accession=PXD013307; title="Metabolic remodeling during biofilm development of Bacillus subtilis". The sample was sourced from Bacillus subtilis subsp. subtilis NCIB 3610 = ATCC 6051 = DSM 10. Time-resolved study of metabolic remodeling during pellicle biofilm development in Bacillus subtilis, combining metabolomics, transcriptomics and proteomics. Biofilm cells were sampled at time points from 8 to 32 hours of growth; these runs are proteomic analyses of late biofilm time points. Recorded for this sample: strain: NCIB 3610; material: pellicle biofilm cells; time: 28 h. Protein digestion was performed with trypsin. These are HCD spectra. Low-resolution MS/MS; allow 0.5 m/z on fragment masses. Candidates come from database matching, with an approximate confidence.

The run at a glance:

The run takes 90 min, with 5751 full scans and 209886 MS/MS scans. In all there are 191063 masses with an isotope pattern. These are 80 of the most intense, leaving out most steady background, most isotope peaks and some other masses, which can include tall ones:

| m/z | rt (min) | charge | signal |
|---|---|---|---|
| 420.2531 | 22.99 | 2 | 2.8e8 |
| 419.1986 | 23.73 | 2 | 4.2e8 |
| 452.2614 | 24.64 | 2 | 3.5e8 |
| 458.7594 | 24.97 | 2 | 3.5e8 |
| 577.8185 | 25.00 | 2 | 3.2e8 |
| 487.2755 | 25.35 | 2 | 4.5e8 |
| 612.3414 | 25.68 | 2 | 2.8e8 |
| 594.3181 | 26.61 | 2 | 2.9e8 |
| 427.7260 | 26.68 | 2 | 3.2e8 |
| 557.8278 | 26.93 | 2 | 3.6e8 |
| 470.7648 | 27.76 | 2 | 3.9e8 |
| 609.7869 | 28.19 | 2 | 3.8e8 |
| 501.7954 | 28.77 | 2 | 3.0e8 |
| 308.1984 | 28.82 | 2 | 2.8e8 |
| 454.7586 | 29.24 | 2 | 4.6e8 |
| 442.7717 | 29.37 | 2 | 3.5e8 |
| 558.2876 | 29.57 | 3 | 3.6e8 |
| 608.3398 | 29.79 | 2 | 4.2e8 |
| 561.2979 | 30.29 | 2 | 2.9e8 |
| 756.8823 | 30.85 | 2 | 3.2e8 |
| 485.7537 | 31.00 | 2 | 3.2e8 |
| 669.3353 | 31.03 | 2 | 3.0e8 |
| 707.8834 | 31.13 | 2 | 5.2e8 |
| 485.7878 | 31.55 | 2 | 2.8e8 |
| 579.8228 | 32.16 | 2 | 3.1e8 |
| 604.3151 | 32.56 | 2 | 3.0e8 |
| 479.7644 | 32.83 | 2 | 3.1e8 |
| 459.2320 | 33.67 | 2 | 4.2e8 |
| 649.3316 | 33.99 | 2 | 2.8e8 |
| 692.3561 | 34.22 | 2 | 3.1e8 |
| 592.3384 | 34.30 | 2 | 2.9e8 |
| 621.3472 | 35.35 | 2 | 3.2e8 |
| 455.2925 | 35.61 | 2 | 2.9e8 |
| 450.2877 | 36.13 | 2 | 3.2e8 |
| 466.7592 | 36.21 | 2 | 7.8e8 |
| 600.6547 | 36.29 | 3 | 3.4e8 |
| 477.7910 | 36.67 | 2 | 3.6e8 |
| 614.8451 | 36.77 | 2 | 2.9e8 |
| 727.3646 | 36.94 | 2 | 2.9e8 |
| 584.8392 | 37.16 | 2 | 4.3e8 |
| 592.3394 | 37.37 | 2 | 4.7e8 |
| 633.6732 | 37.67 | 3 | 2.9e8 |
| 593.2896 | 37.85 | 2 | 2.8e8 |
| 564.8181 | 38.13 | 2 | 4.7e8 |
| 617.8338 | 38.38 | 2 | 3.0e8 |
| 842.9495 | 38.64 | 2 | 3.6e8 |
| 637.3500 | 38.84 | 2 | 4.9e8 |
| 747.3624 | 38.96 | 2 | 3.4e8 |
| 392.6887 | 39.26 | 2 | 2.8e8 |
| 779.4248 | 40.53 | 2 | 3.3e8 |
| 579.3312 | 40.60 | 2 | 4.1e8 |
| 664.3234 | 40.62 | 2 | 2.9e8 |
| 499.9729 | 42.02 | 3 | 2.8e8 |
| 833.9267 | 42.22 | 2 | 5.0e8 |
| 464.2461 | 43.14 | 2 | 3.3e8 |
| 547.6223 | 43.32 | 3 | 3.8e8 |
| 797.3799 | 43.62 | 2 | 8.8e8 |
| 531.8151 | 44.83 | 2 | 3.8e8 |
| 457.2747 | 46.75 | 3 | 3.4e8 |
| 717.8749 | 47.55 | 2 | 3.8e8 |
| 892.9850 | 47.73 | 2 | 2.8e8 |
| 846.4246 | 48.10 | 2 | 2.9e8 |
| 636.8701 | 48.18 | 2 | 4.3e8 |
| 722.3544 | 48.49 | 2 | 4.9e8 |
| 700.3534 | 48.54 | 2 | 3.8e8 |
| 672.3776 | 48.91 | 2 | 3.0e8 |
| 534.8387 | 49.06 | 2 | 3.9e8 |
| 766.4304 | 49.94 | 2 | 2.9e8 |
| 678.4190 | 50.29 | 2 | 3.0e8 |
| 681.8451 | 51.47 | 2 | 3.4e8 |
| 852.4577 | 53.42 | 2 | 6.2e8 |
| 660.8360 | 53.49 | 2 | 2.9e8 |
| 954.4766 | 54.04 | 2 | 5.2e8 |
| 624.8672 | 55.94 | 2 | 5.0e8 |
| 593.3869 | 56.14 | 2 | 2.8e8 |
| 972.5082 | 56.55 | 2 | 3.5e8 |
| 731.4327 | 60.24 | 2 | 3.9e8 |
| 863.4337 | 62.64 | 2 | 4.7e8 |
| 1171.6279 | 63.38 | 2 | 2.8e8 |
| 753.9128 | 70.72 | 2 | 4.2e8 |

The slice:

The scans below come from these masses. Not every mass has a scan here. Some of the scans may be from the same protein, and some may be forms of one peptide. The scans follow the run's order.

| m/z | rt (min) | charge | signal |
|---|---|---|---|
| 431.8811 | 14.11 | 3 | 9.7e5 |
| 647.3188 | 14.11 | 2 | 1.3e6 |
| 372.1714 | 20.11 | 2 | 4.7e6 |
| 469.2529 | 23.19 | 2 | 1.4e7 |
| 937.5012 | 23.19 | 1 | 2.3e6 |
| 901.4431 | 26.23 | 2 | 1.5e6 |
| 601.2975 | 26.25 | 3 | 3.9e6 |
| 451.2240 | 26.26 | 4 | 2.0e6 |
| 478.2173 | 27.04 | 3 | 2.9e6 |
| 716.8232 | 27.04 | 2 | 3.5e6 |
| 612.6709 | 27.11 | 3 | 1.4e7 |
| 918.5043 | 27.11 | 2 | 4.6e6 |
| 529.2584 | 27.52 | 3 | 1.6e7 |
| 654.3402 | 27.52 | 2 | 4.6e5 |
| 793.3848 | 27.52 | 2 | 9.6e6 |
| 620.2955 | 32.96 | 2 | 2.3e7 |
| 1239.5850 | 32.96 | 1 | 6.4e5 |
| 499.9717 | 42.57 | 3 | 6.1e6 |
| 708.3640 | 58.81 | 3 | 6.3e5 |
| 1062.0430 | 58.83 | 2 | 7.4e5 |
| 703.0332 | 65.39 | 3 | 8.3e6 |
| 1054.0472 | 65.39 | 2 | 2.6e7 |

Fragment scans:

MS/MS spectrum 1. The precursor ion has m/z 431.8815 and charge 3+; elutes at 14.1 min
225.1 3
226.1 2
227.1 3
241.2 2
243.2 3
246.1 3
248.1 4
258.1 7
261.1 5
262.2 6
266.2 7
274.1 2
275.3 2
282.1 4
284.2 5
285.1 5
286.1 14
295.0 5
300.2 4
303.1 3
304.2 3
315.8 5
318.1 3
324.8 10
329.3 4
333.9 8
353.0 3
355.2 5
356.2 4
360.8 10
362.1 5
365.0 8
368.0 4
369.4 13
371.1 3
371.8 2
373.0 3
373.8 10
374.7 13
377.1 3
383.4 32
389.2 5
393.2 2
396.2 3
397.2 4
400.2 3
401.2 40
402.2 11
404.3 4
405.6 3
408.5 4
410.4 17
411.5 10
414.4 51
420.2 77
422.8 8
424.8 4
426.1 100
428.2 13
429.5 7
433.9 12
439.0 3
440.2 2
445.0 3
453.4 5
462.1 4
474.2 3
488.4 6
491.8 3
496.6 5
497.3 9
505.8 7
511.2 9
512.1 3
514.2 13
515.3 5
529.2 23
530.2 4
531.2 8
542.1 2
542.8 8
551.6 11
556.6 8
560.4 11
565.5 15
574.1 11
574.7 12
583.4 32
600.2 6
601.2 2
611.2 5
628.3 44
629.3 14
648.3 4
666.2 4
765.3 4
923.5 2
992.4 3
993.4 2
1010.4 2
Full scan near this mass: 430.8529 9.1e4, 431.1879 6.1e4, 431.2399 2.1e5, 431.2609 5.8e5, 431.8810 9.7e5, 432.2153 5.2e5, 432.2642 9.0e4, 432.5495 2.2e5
Proposed sequence: REDLNHTGSHK (0.99)
Protein: Tryptophan synthase beta chain (trpB, P07600)
Ion assignments: {"y2-18": 266.2, "y2": 284.2, "b2": 286.1, "y6-18^2+": 324.8, "y3": 371.1, "b6^2+ or b10^3+": 383.4, "b3": 401.2, "b3 iso1": 402.2, "precursor-18^3+": 426.1, "y4": 428.2, "b7^2+": 433.9, "y5-18": 511.2, "y5-18 iso1": 512.1, "b4": 514.2, "b4 iso1": 515.3, "y5": 529.2, "y5 iso1": 530.2, "y10-18^2+": 560.4, "b10^2+": 574.7, "b5": 628.3, "b5 iso1": 629.3, "b6": 765.3, "b8": 923.5, "b9": 1010.4}

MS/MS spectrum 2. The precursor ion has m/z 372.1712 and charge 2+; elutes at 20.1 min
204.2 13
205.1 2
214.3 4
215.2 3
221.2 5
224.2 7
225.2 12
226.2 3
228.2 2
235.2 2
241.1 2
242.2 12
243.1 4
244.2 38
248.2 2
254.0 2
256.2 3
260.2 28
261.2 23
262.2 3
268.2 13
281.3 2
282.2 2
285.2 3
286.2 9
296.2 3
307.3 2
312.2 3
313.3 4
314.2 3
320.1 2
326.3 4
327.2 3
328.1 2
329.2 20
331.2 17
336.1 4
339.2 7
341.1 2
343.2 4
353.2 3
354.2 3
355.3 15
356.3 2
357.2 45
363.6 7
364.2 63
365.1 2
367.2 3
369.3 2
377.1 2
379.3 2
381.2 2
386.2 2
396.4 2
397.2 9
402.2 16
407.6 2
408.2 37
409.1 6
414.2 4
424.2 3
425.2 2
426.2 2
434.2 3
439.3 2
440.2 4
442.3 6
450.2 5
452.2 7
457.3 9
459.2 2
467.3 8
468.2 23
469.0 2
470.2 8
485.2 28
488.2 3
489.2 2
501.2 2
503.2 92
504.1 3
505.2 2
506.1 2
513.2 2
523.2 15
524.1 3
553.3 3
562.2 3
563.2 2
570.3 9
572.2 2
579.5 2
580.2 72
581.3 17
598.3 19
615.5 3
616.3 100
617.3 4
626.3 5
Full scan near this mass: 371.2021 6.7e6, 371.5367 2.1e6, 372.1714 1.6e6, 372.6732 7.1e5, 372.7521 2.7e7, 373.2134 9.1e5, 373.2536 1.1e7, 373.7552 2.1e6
Proposed sequence: YGDFGGK (0.80)
Protein: Tryptophan synthase beta chain (trpB, P07600), if the peptide is right
Ion assignments: {"y2": 204.2, "y3": 261.2, "b3": 336.1, "y4": 408.2, "y4 iso1": 409.1, "y5": 523.2, "y5 iso1": 524.1, "y6-18": 562.2, "y6": 580.2, "y6 iso1": 581.3}

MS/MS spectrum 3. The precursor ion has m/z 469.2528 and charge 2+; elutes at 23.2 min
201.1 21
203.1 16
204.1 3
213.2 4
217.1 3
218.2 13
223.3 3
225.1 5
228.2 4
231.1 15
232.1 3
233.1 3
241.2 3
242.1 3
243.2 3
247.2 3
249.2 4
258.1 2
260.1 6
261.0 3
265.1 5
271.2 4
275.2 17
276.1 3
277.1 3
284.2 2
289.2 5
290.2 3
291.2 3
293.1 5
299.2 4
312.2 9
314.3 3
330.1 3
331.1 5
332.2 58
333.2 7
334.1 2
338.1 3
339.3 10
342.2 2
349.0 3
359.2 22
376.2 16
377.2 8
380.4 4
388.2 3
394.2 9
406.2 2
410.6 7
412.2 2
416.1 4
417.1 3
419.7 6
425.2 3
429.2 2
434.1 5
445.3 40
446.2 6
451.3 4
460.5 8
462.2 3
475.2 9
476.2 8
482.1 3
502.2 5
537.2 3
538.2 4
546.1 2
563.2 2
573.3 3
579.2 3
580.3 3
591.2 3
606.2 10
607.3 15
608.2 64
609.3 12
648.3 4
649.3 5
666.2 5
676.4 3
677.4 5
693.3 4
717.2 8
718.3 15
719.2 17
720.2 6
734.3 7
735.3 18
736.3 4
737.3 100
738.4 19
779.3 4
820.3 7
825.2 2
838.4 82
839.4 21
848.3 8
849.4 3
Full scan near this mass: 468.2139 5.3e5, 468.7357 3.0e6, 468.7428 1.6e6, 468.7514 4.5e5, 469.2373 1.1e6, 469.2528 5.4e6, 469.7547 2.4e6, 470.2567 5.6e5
Proposed sequence: VTEYLGGAK (0.99)
Protein: Tryptophan synthase beta chain (trpB, P07600)
Ion assignments: {"b2": 201.1, "y2": 218.2, "y3-17": 258.1, "y3": 275.2, "b3-18": 312.2, "b3": 330.1, "y4": 332.2, "y5": 445.3, "y5 iso1": 446.2, "precursor-18^2+": 460.5, "b4-18": 475.2, "b5": 606.2, "y6": 608.2, "y6 iso1": 609.3, "y7": 737.3, "y7 iso1": 738.4, "y8": 838.4, "y8 iso1": 839.4}

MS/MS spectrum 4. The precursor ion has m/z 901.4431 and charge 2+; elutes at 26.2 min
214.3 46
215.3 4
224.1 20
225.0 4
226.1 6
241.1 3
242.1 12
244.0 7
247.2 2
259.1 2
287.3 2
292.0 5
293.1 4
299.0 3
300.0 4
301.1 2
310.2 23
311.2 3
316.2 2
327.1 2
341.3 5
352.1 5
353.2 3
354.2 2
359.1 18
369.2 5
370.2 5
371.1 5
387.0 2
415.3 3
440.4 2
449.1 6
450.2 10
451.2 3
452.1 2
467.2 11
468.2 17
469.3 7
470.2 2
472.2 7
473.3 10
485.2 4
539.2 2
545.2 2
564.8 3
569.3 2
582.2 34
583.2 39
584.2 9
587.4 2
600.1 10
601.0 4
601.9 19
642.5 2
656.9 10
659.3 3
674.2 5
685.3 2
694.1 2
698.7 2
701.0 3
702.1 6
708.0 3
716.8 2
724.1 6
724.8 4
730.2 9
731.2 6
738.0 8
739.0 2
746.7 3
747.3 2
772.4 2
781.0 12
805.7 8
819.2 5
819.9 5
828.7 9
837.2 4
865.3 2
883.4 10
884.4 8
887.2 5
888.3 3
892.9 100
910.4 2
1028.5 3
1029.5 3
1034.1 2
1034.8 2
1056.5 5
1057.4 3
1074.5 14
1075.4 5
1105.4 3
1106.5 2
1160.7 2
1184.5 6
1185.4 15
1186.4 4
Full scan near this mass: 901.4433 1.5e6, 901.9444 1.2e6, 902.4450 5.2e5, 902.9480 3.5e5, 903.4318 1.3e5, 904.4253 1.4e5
Proposed sequence: QIKDDPAFREEYYK (0.99)
Protein: Tryptophan synthase beta chain (trpB, P07600)
Ion assignments: {"a2": 214.3, "b2-18": 224.1, "b2": 242.1, "y2": 310.2, "b3-18": 352.1, "b3": 370.2, "b4-18": 467.2, "b4-17": 468.2, "b4-17 iso1": 469.3, "y3": 473.3, "b4": 485.2, "b5-18": 582.2, "b5-17": 583.2, "b5-17 iso1": 584.2, "b5": 600.1, "b5 iso1": 601.0, "y9^2+": 601.9, "y12^2+": 781.0, "b13^2+ or y13-18^2+": 828.7, "y8": 1105.4, "y8 iso1": 1106.5, "y9-18": 1184.5, "y9-17": 1185.4, "y9-17 iso1": 1186.4}

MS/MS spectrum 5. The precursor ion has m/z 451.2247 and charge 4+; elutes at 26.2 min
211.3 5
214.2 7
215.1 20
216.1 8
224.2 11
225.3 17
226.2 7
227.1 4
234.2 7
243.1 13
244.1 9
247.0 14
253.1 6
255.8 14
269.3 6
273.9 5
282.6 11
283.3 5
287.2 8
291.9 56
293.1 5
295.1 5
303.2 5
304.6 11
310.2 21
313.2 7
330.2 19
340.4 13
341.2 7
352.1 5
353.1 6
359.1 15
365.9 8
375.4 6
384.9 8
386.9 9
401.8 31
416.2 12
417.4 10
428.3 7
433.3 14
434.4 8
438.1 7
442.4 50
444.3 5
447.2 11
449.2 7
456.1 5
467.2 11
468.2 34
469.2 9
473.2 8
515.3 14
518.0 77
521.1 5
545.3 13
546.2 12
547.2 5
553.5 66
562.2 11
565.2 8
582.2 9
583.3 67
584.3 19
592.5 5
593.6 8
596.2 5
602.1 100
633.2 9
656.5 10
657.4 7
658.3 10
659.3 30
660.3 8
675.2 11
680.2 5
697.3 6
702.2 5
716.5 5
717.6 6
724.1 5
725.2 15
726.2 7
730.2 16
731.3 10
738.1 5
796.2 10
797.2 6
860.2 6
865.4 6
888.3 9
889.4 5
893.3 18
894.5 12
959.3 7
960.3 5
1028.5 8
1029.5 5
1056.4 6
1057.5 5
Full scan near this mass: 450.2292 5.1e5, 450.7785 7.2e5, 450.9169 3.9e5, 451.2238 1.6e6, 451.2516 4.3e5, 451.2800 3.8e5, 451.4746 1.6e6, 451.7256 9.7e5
Proposed sequence: QIKDDPAFREEYYK (0.99)
Protein: Tryptophan synthase beta chain (trpB, P07600)
Ion assignments: {"a2": 214.2, "b2-18": 224.2, "b4^2+": 243.1, "y2": 310.2, "y9^3+": 401.8, "b4-18": 467.2, "b4-17": 468.2, "b4-17 iso1": 469.2, "y3": 473.2, "y7^2+": 518.0, "y8^2+": 553.5, "b5-17": 583.3, "b5-17 iso1": 584.3, "y9^2+ or y4": 602.1, "b11-18^2+": 656.5, "y10^2+": 659.3, "b6": 697.3}

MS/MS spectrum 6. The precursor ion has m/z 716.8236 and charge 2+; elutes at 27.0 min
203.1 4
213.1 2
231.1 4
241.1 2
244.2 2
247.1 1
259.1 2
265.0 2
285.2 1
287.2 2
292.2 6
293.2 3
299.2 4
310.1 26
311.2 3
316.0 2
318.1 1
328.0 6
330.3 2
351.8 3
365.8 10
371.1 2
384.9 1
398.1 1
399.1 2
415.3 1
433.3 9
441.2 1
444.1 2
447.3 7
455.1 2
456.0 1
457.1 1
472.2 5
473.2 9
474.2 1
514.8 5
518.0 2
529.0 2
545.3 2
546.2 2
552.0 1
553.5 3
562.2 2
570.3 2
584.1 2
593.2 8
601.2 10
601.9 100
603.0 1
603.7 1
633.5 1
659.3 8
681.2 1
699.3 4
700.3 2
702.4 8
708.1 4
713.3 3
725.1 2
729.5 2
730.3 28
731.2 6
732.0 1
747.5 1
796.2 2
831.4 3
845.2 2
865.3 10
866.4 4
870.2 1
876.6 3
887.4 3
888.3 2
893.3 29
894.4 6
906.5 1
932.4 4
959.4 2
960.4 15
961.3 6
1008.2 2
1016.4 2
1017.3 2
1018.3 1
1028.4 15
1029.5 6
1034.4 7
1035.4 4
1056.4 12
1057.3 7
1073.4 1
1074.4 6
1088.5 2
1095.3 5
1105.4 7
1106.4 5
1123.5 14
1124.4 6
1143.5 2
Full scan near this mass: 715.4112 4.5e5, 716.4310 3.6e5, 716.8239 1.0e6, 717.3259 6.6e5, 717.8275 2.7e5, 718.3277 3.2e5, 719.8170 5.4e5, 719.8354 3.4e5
Relative to scan 5, the neutral mass is about 369.24 Da lighter. Shared peaks include that scan's y2, y3 and y10^2+. Shifted by that mass: scan 5's b6 to 328.0 (b3 here).
Proposed sequence: DDPAFREEYYK (0.99)
Protein: Tryptophan synthase beta chain (trpB, P07600)
Ion assignments: {"a2": 203.1, "b2": 231.1, "y2-18": 292.2, "y2": 310.1, "b3": 328.0, "b4": 399.1, "y3-18": 455.1, "y3": 473.2, "y3 iso1": 474.2, "y4-18": 584.1, "y9^2+ or y4": 601.9, "y10^2+": 659.3, "b6": 702.4, "y5-18": 713.3, "b7": 831.4, "y6": 887.4, "y6 iso1": 888.3, "a8": 932.4, "b8": 960.4, "b8 iso1": 961.3, "y7": 1034.4, "y7 iso1": 1035.4, "b9": 1123.5, "b9 iso1": 1124.4}

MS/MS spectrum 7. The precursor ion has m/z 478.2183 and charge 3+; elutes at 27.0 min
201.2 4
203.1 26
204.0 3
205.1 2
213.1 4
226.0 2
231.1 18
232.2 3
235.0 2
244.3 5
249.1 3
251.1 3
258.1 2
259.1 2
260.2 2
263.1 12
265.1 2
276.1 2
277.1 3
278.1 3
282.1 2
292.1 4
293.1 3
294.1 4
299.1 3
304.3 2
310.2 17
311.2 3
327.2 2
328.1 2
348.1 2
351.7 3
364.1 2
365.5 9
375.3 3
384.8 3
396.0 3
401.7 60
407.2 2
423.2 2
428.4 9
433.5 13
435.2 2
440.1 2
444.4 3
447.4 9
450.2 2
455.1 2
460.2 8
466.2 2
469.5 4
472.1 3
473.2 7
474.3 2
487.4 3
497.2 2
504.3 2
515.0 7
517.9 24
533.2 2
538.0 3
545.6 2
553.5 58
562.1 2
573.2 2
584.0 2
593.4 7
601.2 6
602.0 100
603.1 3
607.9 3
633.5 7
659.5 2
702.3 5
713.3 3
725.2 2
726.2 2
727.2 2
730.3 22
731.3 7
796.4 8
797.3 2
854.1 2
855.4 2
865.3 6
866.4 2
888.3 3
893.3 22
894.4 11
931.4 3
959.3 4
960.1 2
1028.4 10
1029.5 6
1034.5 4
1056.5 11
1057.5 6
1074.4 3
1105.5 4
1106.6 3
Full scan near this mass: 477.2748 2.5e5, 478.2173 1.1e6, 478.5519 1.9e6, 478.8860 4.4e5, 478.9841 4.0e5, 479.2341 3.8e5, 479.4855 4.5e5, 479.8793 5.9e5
Same neutral mass as scan 6, at another charge and at about the same time. Shared peaks include that scan's b2, b6, y2, y3 and y7.
Proposed sequence: DDPAFREEYYK (0.99)
Protein: Tryptophan synthase beta chain (trpB, P07600)
Ion assignments: {"a2": 203.1, "b2-18": 213.1, "b2": 231.1, "y2": 310.2, "b6^2+": 351.7, "y9^3+": 401.7, "y3": 473.2, "y3 iso1": 474.3, "y7^2+": 517.9, "y8^2+": 553.5, "y9^2+": 602.0, "b6": 702.3, "y7": 1034.5}

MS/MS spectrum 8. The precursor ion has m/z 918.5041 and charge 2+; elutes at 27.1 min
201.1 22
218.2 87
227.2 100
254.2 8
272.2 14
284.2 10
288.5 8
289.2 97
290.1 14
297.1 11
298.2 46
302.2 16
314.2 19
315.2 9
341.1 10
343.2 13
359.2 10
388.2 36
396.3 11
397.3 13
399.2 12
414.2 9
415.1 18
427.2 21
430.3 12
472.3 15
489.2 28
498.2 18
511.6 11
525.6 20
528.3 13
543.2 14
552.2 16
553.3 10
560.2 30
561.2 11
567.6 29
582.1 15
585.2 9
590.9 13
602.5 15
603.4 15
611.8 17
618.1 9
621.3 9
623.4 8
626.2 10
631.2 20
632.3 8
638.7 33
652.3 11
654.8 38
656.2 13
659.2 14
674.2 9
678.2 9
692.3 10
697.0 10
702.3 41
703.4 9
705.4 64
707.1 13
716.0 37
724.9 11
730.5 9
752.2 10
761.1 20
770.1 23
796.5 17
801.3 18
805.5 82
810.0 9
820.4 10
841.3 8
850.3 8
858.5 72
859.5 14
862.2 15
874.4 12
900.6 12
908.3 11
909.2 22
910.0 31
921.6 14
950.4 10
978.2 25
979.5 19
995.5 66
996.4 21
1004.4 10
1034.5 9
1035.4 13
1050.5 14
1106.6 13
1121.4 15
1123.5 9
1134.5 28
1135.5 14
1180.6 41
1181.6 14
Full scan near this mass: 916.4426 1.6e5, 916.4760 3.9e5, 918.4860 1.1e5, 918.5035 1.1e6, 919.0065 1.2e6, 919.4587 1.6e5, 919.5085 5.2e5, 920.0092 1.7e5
Proposed sequence: IIAETGAGQHGVAAATVAAK (0.99)
Protein: Tryptophan synthase beta chain (trpB, P07600)
Ion assignments: {"y2-17": 201.1, "y2": 218.2, "b2": 227.2, "y3": 289.2, "b3": 298.2, "y4": 388.2, "a4": 399.2, "b4": 427.2, "y5": 489.2, "y11^2+": 498.2, "b5": 528.3, "y6": 560.2, "y6 iso1": 561.2, "b6": 585.2, "y13^2+": 590.9, "y7": 631.2, "y7 iso1": 632.3, "b14^2+": 638.7, "y15^2+": 654.8, "b7": 656.2, "y8": 702.3, "y8 iso1": 703.4, "y16^2+": 705.4, "y17^2+": 770.1, "y18^2+": 805.5, "b9": 841.3, "y10": 858.5, "y10 iso1": 859.5, "y11": 995.5, "y11 iso1": 996.4, "b11": 1035.4, "y12-17 or a12": 1106.6, "y12": 1123.5, "b12": 1134.5, "b12 iso1": 1135.5, "y13": 1180.6, "y13 iso1": 1181.6}

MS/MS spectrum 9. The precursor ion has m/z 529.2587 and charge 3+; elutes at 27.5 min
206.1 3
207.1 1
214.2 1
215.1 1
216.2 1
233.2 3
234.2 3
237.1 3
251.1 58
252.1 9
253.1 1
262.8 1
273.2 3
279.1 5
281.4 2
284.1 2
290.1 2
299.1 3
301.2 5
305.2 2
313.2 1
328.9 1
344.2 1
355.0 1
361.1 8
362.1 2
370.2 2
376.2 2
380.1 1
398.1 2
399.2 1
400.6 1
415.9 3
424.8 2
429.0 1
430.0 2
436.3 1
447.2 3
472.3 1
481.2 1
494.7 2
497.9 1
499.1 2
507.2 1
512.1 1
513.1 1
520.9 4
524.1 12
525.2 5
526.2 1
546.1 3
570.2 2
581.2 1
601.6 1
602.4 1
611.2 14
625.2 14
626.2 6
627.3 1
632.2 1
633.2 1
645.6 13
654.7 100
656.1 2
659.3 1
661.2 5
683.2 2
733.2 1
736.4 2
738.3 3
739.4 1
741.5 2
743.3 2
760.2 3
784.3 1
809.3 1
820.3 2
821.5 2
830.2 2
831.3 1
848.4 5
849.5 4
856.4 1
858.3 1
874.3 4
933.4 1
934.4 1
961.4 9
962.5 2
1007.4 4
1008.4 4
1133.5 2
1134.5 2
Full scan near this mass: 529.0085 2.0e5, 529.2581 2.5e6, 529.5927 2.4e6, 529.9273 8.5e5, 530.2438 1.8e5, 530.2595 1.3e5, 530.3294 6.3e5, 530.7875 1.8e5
Proposed sequence: DYSGRPTALTYADR (0.99)
Protein: Tryptophan synthase beta chain (trpB, P07600)
Ion assignments: {"a2": 251.1, "y2-17": 273.2, "b2": 279.1, "y3": 361.1, "y3 iso1": 362.1, "y4": 524.1, "y4 iso1": 525.2, "y11^2+": 611.2, "y5": 625.2, "y5 iso1": 626.2, "y12-18^2+ or y12-17^2+": 645.6, "y12^2+": 654.7, "y6": 738.3, "y6 iso1": 739.4, "b7-17": 760.2, "b8": 848.4, "b8 iso1": 849.5, "b9": 961.4, "b9 iso1": 962.5, "y9": 1007.4}

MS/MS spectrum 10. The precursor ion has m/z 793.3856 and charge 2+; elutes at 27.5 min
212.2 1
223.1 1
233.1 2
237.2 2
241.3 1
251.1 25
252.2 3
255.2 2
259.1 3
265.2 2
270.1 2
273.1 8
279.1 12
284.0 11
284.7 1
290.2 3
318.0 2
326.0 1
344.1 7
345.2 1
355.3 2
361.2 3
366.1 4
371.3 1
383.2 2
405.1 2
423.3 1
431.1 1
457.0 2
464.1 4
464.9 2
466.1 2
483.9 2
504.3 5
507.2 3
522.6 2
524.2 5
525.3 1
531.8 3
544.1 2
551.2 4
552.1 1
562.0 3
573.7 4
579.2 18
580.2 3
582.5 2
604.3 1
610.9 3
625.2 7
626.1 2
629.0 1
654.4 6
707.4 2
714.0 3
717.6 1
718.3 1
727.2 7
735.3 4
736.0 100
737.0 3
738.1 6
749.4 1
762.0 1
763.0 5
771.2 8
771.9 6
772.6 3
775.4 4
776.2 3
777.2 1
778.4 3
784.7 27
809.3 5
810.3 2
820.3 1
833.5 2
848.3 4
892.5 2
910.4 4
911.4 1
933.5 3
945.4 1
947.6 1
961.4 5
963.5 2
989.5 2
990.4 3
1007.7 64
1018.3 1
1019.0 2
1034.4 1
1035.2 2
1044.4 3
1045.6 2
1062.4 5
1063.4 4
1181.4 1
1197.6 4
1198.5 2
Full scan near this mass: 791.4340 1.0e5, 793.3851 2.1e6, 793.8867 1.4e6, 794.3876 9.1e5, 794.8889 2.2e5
The same neutral mass as scan 9, at another charge and at about the same time. The peaks in common include that scan's b2, b8, b9, y3, y4, y5 and y12^2+.
Proposed sequence: DYSGRPTALTYADR (0.99)
Protein: Tryptophan synthase beta chain (trpB, P07600)
Ion assignments: {"a2": 251.1, "y2-17": 273.1, "b2": 279.1, "y2": 290.2, "y3-17": 344.1, "y3": 361.2, "b3": 366.1, "b4-18": 405.1, "y9^2+": 504.3, "y4-17": 507.2, "y4": 524.2, "y4 iso1": 525.3, "a5": 551.2, "b5": 579.2, "b5 iso1": 580.2, "y5": 625.2, "y5 iso1": 626.1, "y12^2+": 654.4, "y13^2+": 736.0, "precursor-18^2+": 784.7, "y7": 809.3, "y7 iso1": 810.3, "b8": 848.3, "y8": 910.4, "y8 iso1": 911.4, "b9": 961.4, "y9-17": 990.4, "b10-18": 1044.4, "b10": 1062.4, "b10 iso1": 1063.4}

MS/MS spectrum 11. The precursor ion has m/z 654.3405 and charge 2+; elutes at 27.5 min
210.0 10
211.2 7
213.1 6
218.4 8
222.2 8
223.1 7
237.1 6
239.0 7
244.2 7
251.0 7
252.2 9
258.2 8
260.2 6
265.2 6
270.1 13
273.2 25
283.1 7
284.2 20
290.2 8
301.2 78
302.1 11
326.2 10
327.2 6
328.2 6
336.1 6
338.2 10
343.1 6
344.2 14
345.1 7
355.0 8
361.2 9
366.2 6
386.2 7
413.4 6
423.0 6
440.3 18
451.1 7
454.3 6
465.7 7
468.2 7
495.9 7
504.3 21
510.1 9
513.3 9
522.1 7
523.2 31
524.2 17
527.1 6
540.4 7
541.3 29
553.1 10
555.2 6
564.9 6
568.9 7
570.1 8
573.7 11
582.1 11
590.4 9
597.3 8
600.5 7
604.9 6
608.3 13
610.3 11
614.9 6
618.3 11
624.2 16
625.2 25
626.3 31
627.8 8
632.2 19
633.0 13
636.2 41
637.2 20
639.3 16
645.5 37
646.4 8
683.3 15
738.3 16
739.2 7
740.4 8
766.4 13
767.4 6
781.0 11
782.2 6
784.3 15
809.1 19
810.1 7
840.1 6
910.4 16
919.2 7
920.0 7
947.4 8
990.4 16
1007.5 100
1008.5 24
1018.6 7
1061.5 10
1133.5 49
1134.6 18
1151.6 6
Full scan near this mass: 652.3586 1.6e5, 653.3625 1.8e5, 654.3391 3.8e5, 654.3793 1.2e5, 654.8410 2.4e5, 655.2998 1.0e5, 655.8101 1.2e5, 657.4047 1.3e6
Compared with scan 9, the neutral mass is about 278.09 Da lighter. The two peak together, so the shorter may have broken off the longer in the ion source. The peaks in common include that scan's y3, y4, y5, y6 and y9. Moved by the same mass: scan 9's b9 to 683.3 (b7 here).
Proposed sequence: SGRPTALTYADR (0.99)
Protein: Tryptophan synthase beta chain (trpB, P07600)
Ion assignments: {"a3": 273.2, "b3-18": 283.1, "y2": 290.2, "b3": 301.2, "y3-18": 343.1, "y3-17": 344.2, "y3": 361.2, "y9^2+": 504.3, "y4": 524.2, "b6-17": 553.1, "y5": 625.2, "precursor-18^2+": 645.5, "b7": 683.3, "y6": 738.3, "y6 iso1": 739.2, "b8-18": 766.4, "b8": 784.3, "y8": 910.4, "b9": 947.4, "y9-17 or a10": 990.4, "y9": 1007.5, "y9 iso1": 1008.5, "b11": 1133.5, "b11 iso1": 1134.6}

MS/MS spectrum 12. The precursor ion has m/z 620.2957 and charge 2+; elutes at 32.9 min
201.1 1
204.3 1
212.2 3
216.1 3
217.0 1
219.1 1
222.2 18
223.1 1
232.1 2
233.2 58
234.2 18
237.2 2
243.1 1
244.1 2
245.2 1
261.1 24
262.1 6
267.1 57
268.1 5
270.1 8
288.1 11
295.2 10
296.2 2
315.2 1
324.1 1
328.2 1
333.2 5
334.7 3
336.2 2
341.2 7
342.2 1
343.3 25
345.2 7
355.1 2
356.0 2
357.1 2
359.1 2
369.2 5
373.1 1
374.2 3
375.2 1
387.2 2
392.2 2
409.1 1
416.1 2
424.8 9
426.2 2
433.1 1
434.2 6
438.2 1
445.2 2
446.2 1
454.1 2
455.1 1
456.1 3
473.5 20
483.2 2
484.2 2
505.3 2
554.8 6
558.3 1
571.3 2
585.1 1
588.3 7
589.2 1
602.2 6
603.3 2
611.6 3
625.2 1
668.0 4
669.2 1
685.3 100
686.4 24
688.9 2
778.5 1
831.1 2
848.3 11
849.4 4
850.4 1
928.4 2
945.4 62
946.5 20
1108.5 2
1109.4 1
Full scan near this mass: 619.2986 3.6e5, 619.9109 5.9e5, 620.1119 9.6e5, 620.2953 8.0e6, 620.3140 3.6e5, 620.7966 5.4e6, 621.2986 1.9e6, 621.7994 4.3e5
Proposed sequence: MYPYPNEIGR (0.99)
Protein: Tryptophan synthase beta chain (trpB, P07600)
Ion assignments: {"a2": 267.1, "b2": 295.2, "y6^2+": 343.3, "y3": 345.2, "b3-18": 374.2, "b3": 392.2, "y7^2+": 424.8, "y4-18": 456.1, "y8^2+": 473.5, "y9^2+": 554.8, "y5": 588.3, "y5 iso1": 589.2, "y6": 685.3, "y6 iso1": 686.4, "y7": 848.3, "y7 iso1": 849.4, "y8-17": 928.4, "y8": 945.4, "y8 iso1": 946.5}

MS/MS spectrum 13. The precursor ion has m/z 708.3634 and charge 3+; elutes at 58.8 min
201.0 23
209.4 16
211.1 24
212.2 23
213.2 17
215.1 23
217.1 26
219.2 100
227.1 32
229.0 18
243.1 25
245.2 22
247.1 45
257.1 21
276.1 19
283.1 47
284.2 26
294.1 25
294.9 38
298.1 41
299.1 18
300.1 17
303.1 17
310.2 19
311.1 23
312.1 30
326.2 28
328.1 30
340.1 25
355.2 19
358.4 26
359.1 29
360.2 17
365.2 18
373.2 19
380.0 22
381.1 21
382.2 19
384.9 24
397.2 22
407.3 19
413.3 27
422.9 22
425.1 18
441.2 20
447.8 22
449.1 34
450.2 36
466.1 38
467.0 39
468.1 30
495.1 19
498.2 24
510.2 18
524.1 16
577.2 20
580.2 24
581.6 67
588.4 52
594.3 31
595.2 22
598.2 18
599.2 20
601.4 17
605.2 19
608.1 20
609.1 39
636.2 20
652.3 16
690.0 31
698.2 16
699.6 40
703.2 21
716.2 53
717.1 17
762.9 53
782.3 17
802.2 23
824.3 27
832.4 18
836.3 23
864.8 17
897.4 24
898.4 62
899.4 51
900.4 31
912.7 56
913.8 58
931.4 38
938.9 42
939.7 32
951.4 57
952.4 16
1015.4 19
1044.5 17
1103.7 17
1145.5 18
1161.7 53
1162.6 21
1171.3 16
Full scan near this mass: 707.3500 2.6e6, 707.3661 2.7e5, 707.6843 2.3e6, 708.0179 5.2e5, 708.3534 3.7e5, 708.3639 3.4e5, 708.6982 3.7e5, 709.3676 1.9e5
Proposed sequence: FVPETLM[+15.9949]QPLDEIQTAFK (0.90)
Protein: Tryptophan synthase beta chain (trpB, P07600)
Ion assignments: {"a2": 219.2, "b2-18": 229.0, "b2": 247.1, "y2-18": 276.1, "y2": 294.1, "b3-18": 326.2, "y3": 365.2, "y4": 466.1, "y10^2+": 581.6, "y5": 594.3, "y7": 836.3, "y16^2+": 938.9, "y8": 951.4, "y8 iso1": 952.4, "y10": 1161.7, "y10 iso1": 1162.6}

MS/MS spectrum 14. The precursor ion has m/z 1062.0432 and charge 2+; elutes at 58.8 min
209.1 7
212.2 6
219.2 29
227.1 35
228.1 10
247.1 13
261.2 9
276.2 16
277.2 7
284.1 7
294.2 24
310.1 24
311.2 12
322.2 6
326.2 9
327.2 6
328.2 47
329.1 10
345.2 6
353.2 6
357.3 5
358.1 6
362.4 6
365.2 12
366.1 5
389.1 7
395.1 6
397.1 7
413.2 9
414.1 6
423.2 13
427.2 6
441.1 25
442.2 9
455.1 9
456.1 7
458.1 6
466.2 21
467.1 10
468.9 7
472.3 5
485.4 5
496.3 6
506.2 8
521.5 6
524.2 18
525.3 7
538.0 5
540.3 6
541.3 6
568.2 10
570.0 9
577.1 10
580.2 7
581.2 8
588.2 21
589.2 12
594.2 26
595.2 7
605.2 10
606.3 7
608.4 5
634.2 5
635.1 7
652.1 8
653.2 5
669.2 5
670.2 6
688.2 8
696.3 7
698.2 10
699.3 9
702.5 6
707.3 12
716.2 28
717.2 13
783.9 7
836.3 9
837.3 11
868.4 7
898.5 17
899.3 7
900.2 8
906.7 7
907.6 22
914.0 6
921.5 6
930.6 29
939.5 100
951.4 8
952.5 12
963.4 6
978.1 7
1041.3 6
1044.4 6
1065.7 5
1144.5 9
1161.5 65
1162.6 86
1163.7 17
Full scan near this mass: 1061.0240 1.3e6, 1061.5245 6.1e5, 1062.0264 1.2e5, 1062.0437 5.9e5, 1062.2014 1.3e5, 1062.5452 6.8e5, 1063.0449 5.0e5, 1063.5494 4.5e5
The same neutral mass as scan 13, in a different charge state and at about the same time. Recurring here: that scan's b2, y2, y3, y4, y5, y7, y8 and y10.
Proposed sequence: FVPETLM[+15.9949]QPLDEIQTAFK (0.99)
Protein: Tryptophan synthase beta chain (trpB, P07600)
Ion assignments: {"a2": 219.2, "b2": 247.1, "y2-18": 276.2, "y2": 294.2, "b3-18": 326.2, "y3": 365.2, "b4-18": 455.1, "y4": 466.2, "y5": 594.2, "y5 iso1": 595.2, "y6": 707.3, "y7": 836.3, "y8": 951.4, "y10-17 or a10": 1144.5, "y10": 1161.5}

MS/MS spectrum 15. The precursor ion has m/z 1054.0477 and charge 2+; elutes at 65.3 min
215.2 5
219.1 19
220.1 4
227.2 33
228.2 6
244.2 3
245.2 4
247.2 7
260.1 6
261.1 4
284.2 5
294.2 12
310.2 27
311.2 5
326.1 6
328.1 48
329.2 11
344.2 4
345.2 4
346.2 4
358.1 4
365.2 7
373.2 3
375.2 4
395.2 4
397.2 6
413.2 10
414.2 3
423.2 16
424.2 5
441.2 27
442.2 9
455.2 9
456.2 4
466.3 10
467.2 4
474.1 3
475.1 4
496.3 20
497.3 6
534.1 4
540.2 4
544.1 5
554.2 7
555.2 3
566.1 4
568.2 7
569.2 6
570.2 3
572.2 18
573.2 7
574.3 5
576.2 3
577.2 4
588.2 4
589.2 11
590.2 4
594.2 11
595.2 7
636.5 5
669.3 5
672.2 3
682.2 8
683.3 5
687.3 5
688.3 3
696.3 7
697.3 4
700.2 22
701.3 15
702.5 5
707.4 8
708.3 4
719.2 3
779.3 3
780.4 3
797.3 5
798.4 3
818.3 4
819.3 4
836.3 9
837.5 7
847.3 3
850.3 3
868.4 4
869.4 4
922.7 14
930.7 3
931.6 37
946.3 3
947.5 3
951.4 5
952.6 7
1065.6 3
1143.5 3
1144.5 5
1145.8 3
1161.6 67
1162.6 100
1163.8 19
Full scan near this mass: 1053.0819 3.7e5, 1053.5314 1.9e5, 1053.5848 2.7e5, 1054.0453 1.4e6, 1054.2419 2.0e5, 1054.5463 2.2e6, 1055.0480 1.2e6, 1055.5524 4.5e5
Against scan 13, the neutral mass is about 15.99 Da lighter. Recurring here: scan 13's b2, y2, y3, y4, y5, y7, y8 and y10.
Proposed sequence: FVPETLMQPLDEIQTAFK (0.99)
Protein: Tryptophan synthase beta chain (trpB, P07600)
Ion assignments: {"a2": 219.1, "b2": 247.2, "y2": 294.2, "b3-18": 326.1, "b3": 344.2, "y3": 365.2, "b4-18": 455.2, "y4": 466.3, "y4 iso1": 467.2, "y5-18": 576.2, "y5-17": 577.2, "y5": 594.2, "b6-18": 669.3, "b6": 687.3, "y6": 707.4, "y6 iso1": 708.3, "y7": 836.3, "b8": 946.3, "y8": 951.4, "y10-17": 1144.5, "y10": 1161.6}

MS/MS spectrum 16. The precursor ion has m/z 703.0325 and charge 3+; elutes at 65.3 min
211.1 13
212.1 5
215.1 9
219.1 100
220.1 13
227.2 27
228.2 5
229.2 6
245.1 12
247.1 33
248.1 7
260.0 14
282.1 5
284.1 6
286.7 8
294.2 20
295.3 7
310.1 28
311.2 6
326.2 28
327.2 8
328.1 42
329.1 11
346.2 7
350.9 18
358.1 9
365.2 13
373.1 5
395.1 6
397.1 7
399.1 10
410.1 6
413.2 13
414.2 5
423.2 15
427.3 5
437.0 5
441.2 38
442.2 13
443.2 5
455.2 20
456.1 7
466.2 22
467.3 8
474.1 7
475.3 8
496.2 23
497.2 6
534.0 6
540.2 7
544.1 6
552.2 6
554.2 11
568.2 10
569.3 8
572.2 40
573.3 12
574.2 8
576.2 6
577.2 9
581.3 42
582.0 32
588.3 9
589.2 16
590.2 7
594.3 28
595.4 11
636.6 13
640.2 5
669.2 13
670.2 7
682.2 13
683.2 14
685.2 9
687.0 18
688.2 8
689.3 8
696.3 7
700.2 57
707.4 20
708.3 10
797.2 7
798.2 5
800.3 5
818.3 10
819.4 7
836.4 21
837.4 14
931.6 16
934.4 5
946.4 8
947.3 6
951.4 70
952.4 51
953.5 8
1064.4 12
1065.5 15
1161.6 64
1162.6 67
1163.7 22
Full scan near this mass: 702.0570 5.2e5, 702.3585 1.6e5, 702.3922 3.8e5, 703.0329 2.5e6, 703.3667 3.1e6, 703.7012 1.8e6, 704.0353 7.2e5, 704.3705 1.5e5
The same neutral mass as scan 15, at another charge and at about the same time. Recurring here: that scan's y2, y3, y4, y5, y6, y7, y8 and y10.
Proposed sequence: FVPETLMQPLDEIQTAFK (0.99)
Protein: Tryptophan synthase beta chain (trpB, P07600)
Ion assignments: {"a2": 219.1, "b2-18": 229.2, "b2": 247.1, "y2": 294.2, "b3-18": 326.2, "y3": 365.2, "b4-18": 455.2, "b4-18 iso1": 456.1, "y4": 466.2, "y4 iso1": 467.3, "y10-18^2+": 572.2, "y10^2+": 581.3, "y5": 594.3, "y5 iso1": 595.4, "y6": 707.4, "y6 iso1": 708.3, "b7-18": 800.3, "b7": 818.3, "y7": 836.4, "y7 iso1": 837.4, "y8-17": 934.4, "b8": 946.4, "y8": 951.4, "y8 iso1": 952.4, "y9": 1064.4, "y10": 1161.6}

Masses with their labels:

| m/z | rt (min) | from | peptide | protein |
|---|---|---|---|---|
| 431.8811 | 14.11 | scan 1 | REDLNHTGSHK | trpB |
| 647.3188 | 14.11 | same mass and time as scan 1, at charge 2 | REDLNHTGSHK | trpB |
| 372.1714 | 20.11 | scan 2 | YGDFGGK (uncertain) | trpB, if the peptide is right |
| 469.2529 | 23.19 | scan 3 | VTEYLGGAK | trpB |
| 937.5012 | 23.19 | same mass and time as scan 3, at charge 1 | VTEYLGGAK | trpB |
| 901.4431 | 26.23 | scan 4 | QIKDDPAFREEYYK | trpB |
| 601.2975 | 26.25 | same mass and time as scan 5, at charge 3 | QIKDDPAFREEYYK | trpB |
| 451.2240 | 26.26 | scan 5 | QIKDDPAFREEYYK | trpB |
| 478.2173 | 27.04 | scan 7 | DDPAFREEYYK | trpB |
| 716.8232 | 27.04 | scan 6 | DDPAFREEYYK | trpB |
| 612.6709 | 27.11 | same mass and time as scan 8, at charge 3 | IIAETGAGQHGVAAATVAAK | trpB |
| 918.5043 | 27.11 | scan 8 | IIAETGAGQHGVAAATVAAK | trpB |
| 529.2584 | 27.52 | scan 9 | DYSGRPTALTYADR | trpB |
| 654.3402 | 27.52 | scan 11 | SGRPTALTYADR | trpB |
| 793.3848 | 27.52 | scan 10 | DYSGRPTALTYADR | trpB |
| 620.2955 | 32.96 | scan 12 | MYPYPNEIGR | trpB |
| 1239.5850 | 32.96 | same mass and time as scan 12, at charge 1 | MYPYPNEIGR | trpB |
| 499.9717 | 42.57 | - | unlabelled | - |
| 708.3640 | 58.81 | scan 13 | FVPETLM[+15.9949]QPLDEIQTAFK | trpB |
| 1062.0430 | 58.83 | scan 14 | FVPETLM[+15.9949]QPLDEIQTAFK | trpB |
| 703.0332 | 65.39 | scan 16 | FVPETLMQPLDEIQTAFK | trpB |
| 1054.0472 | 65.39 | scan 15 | FVPETLMQPLDEIQTAFK | trpB |

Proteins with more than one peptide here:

- Scans 1, 3, 4, 5, 6, 7, 8, 9, 10, 11, 12, 13, 14, 15 and 16: 9 peptides of Tryptophan synthase beta chain (trpB, P07600). These scans cover residues 1-10, 18-49, 53-75, 80-90 and 109-128 of its 400 residues. Scan 2 may belong here too.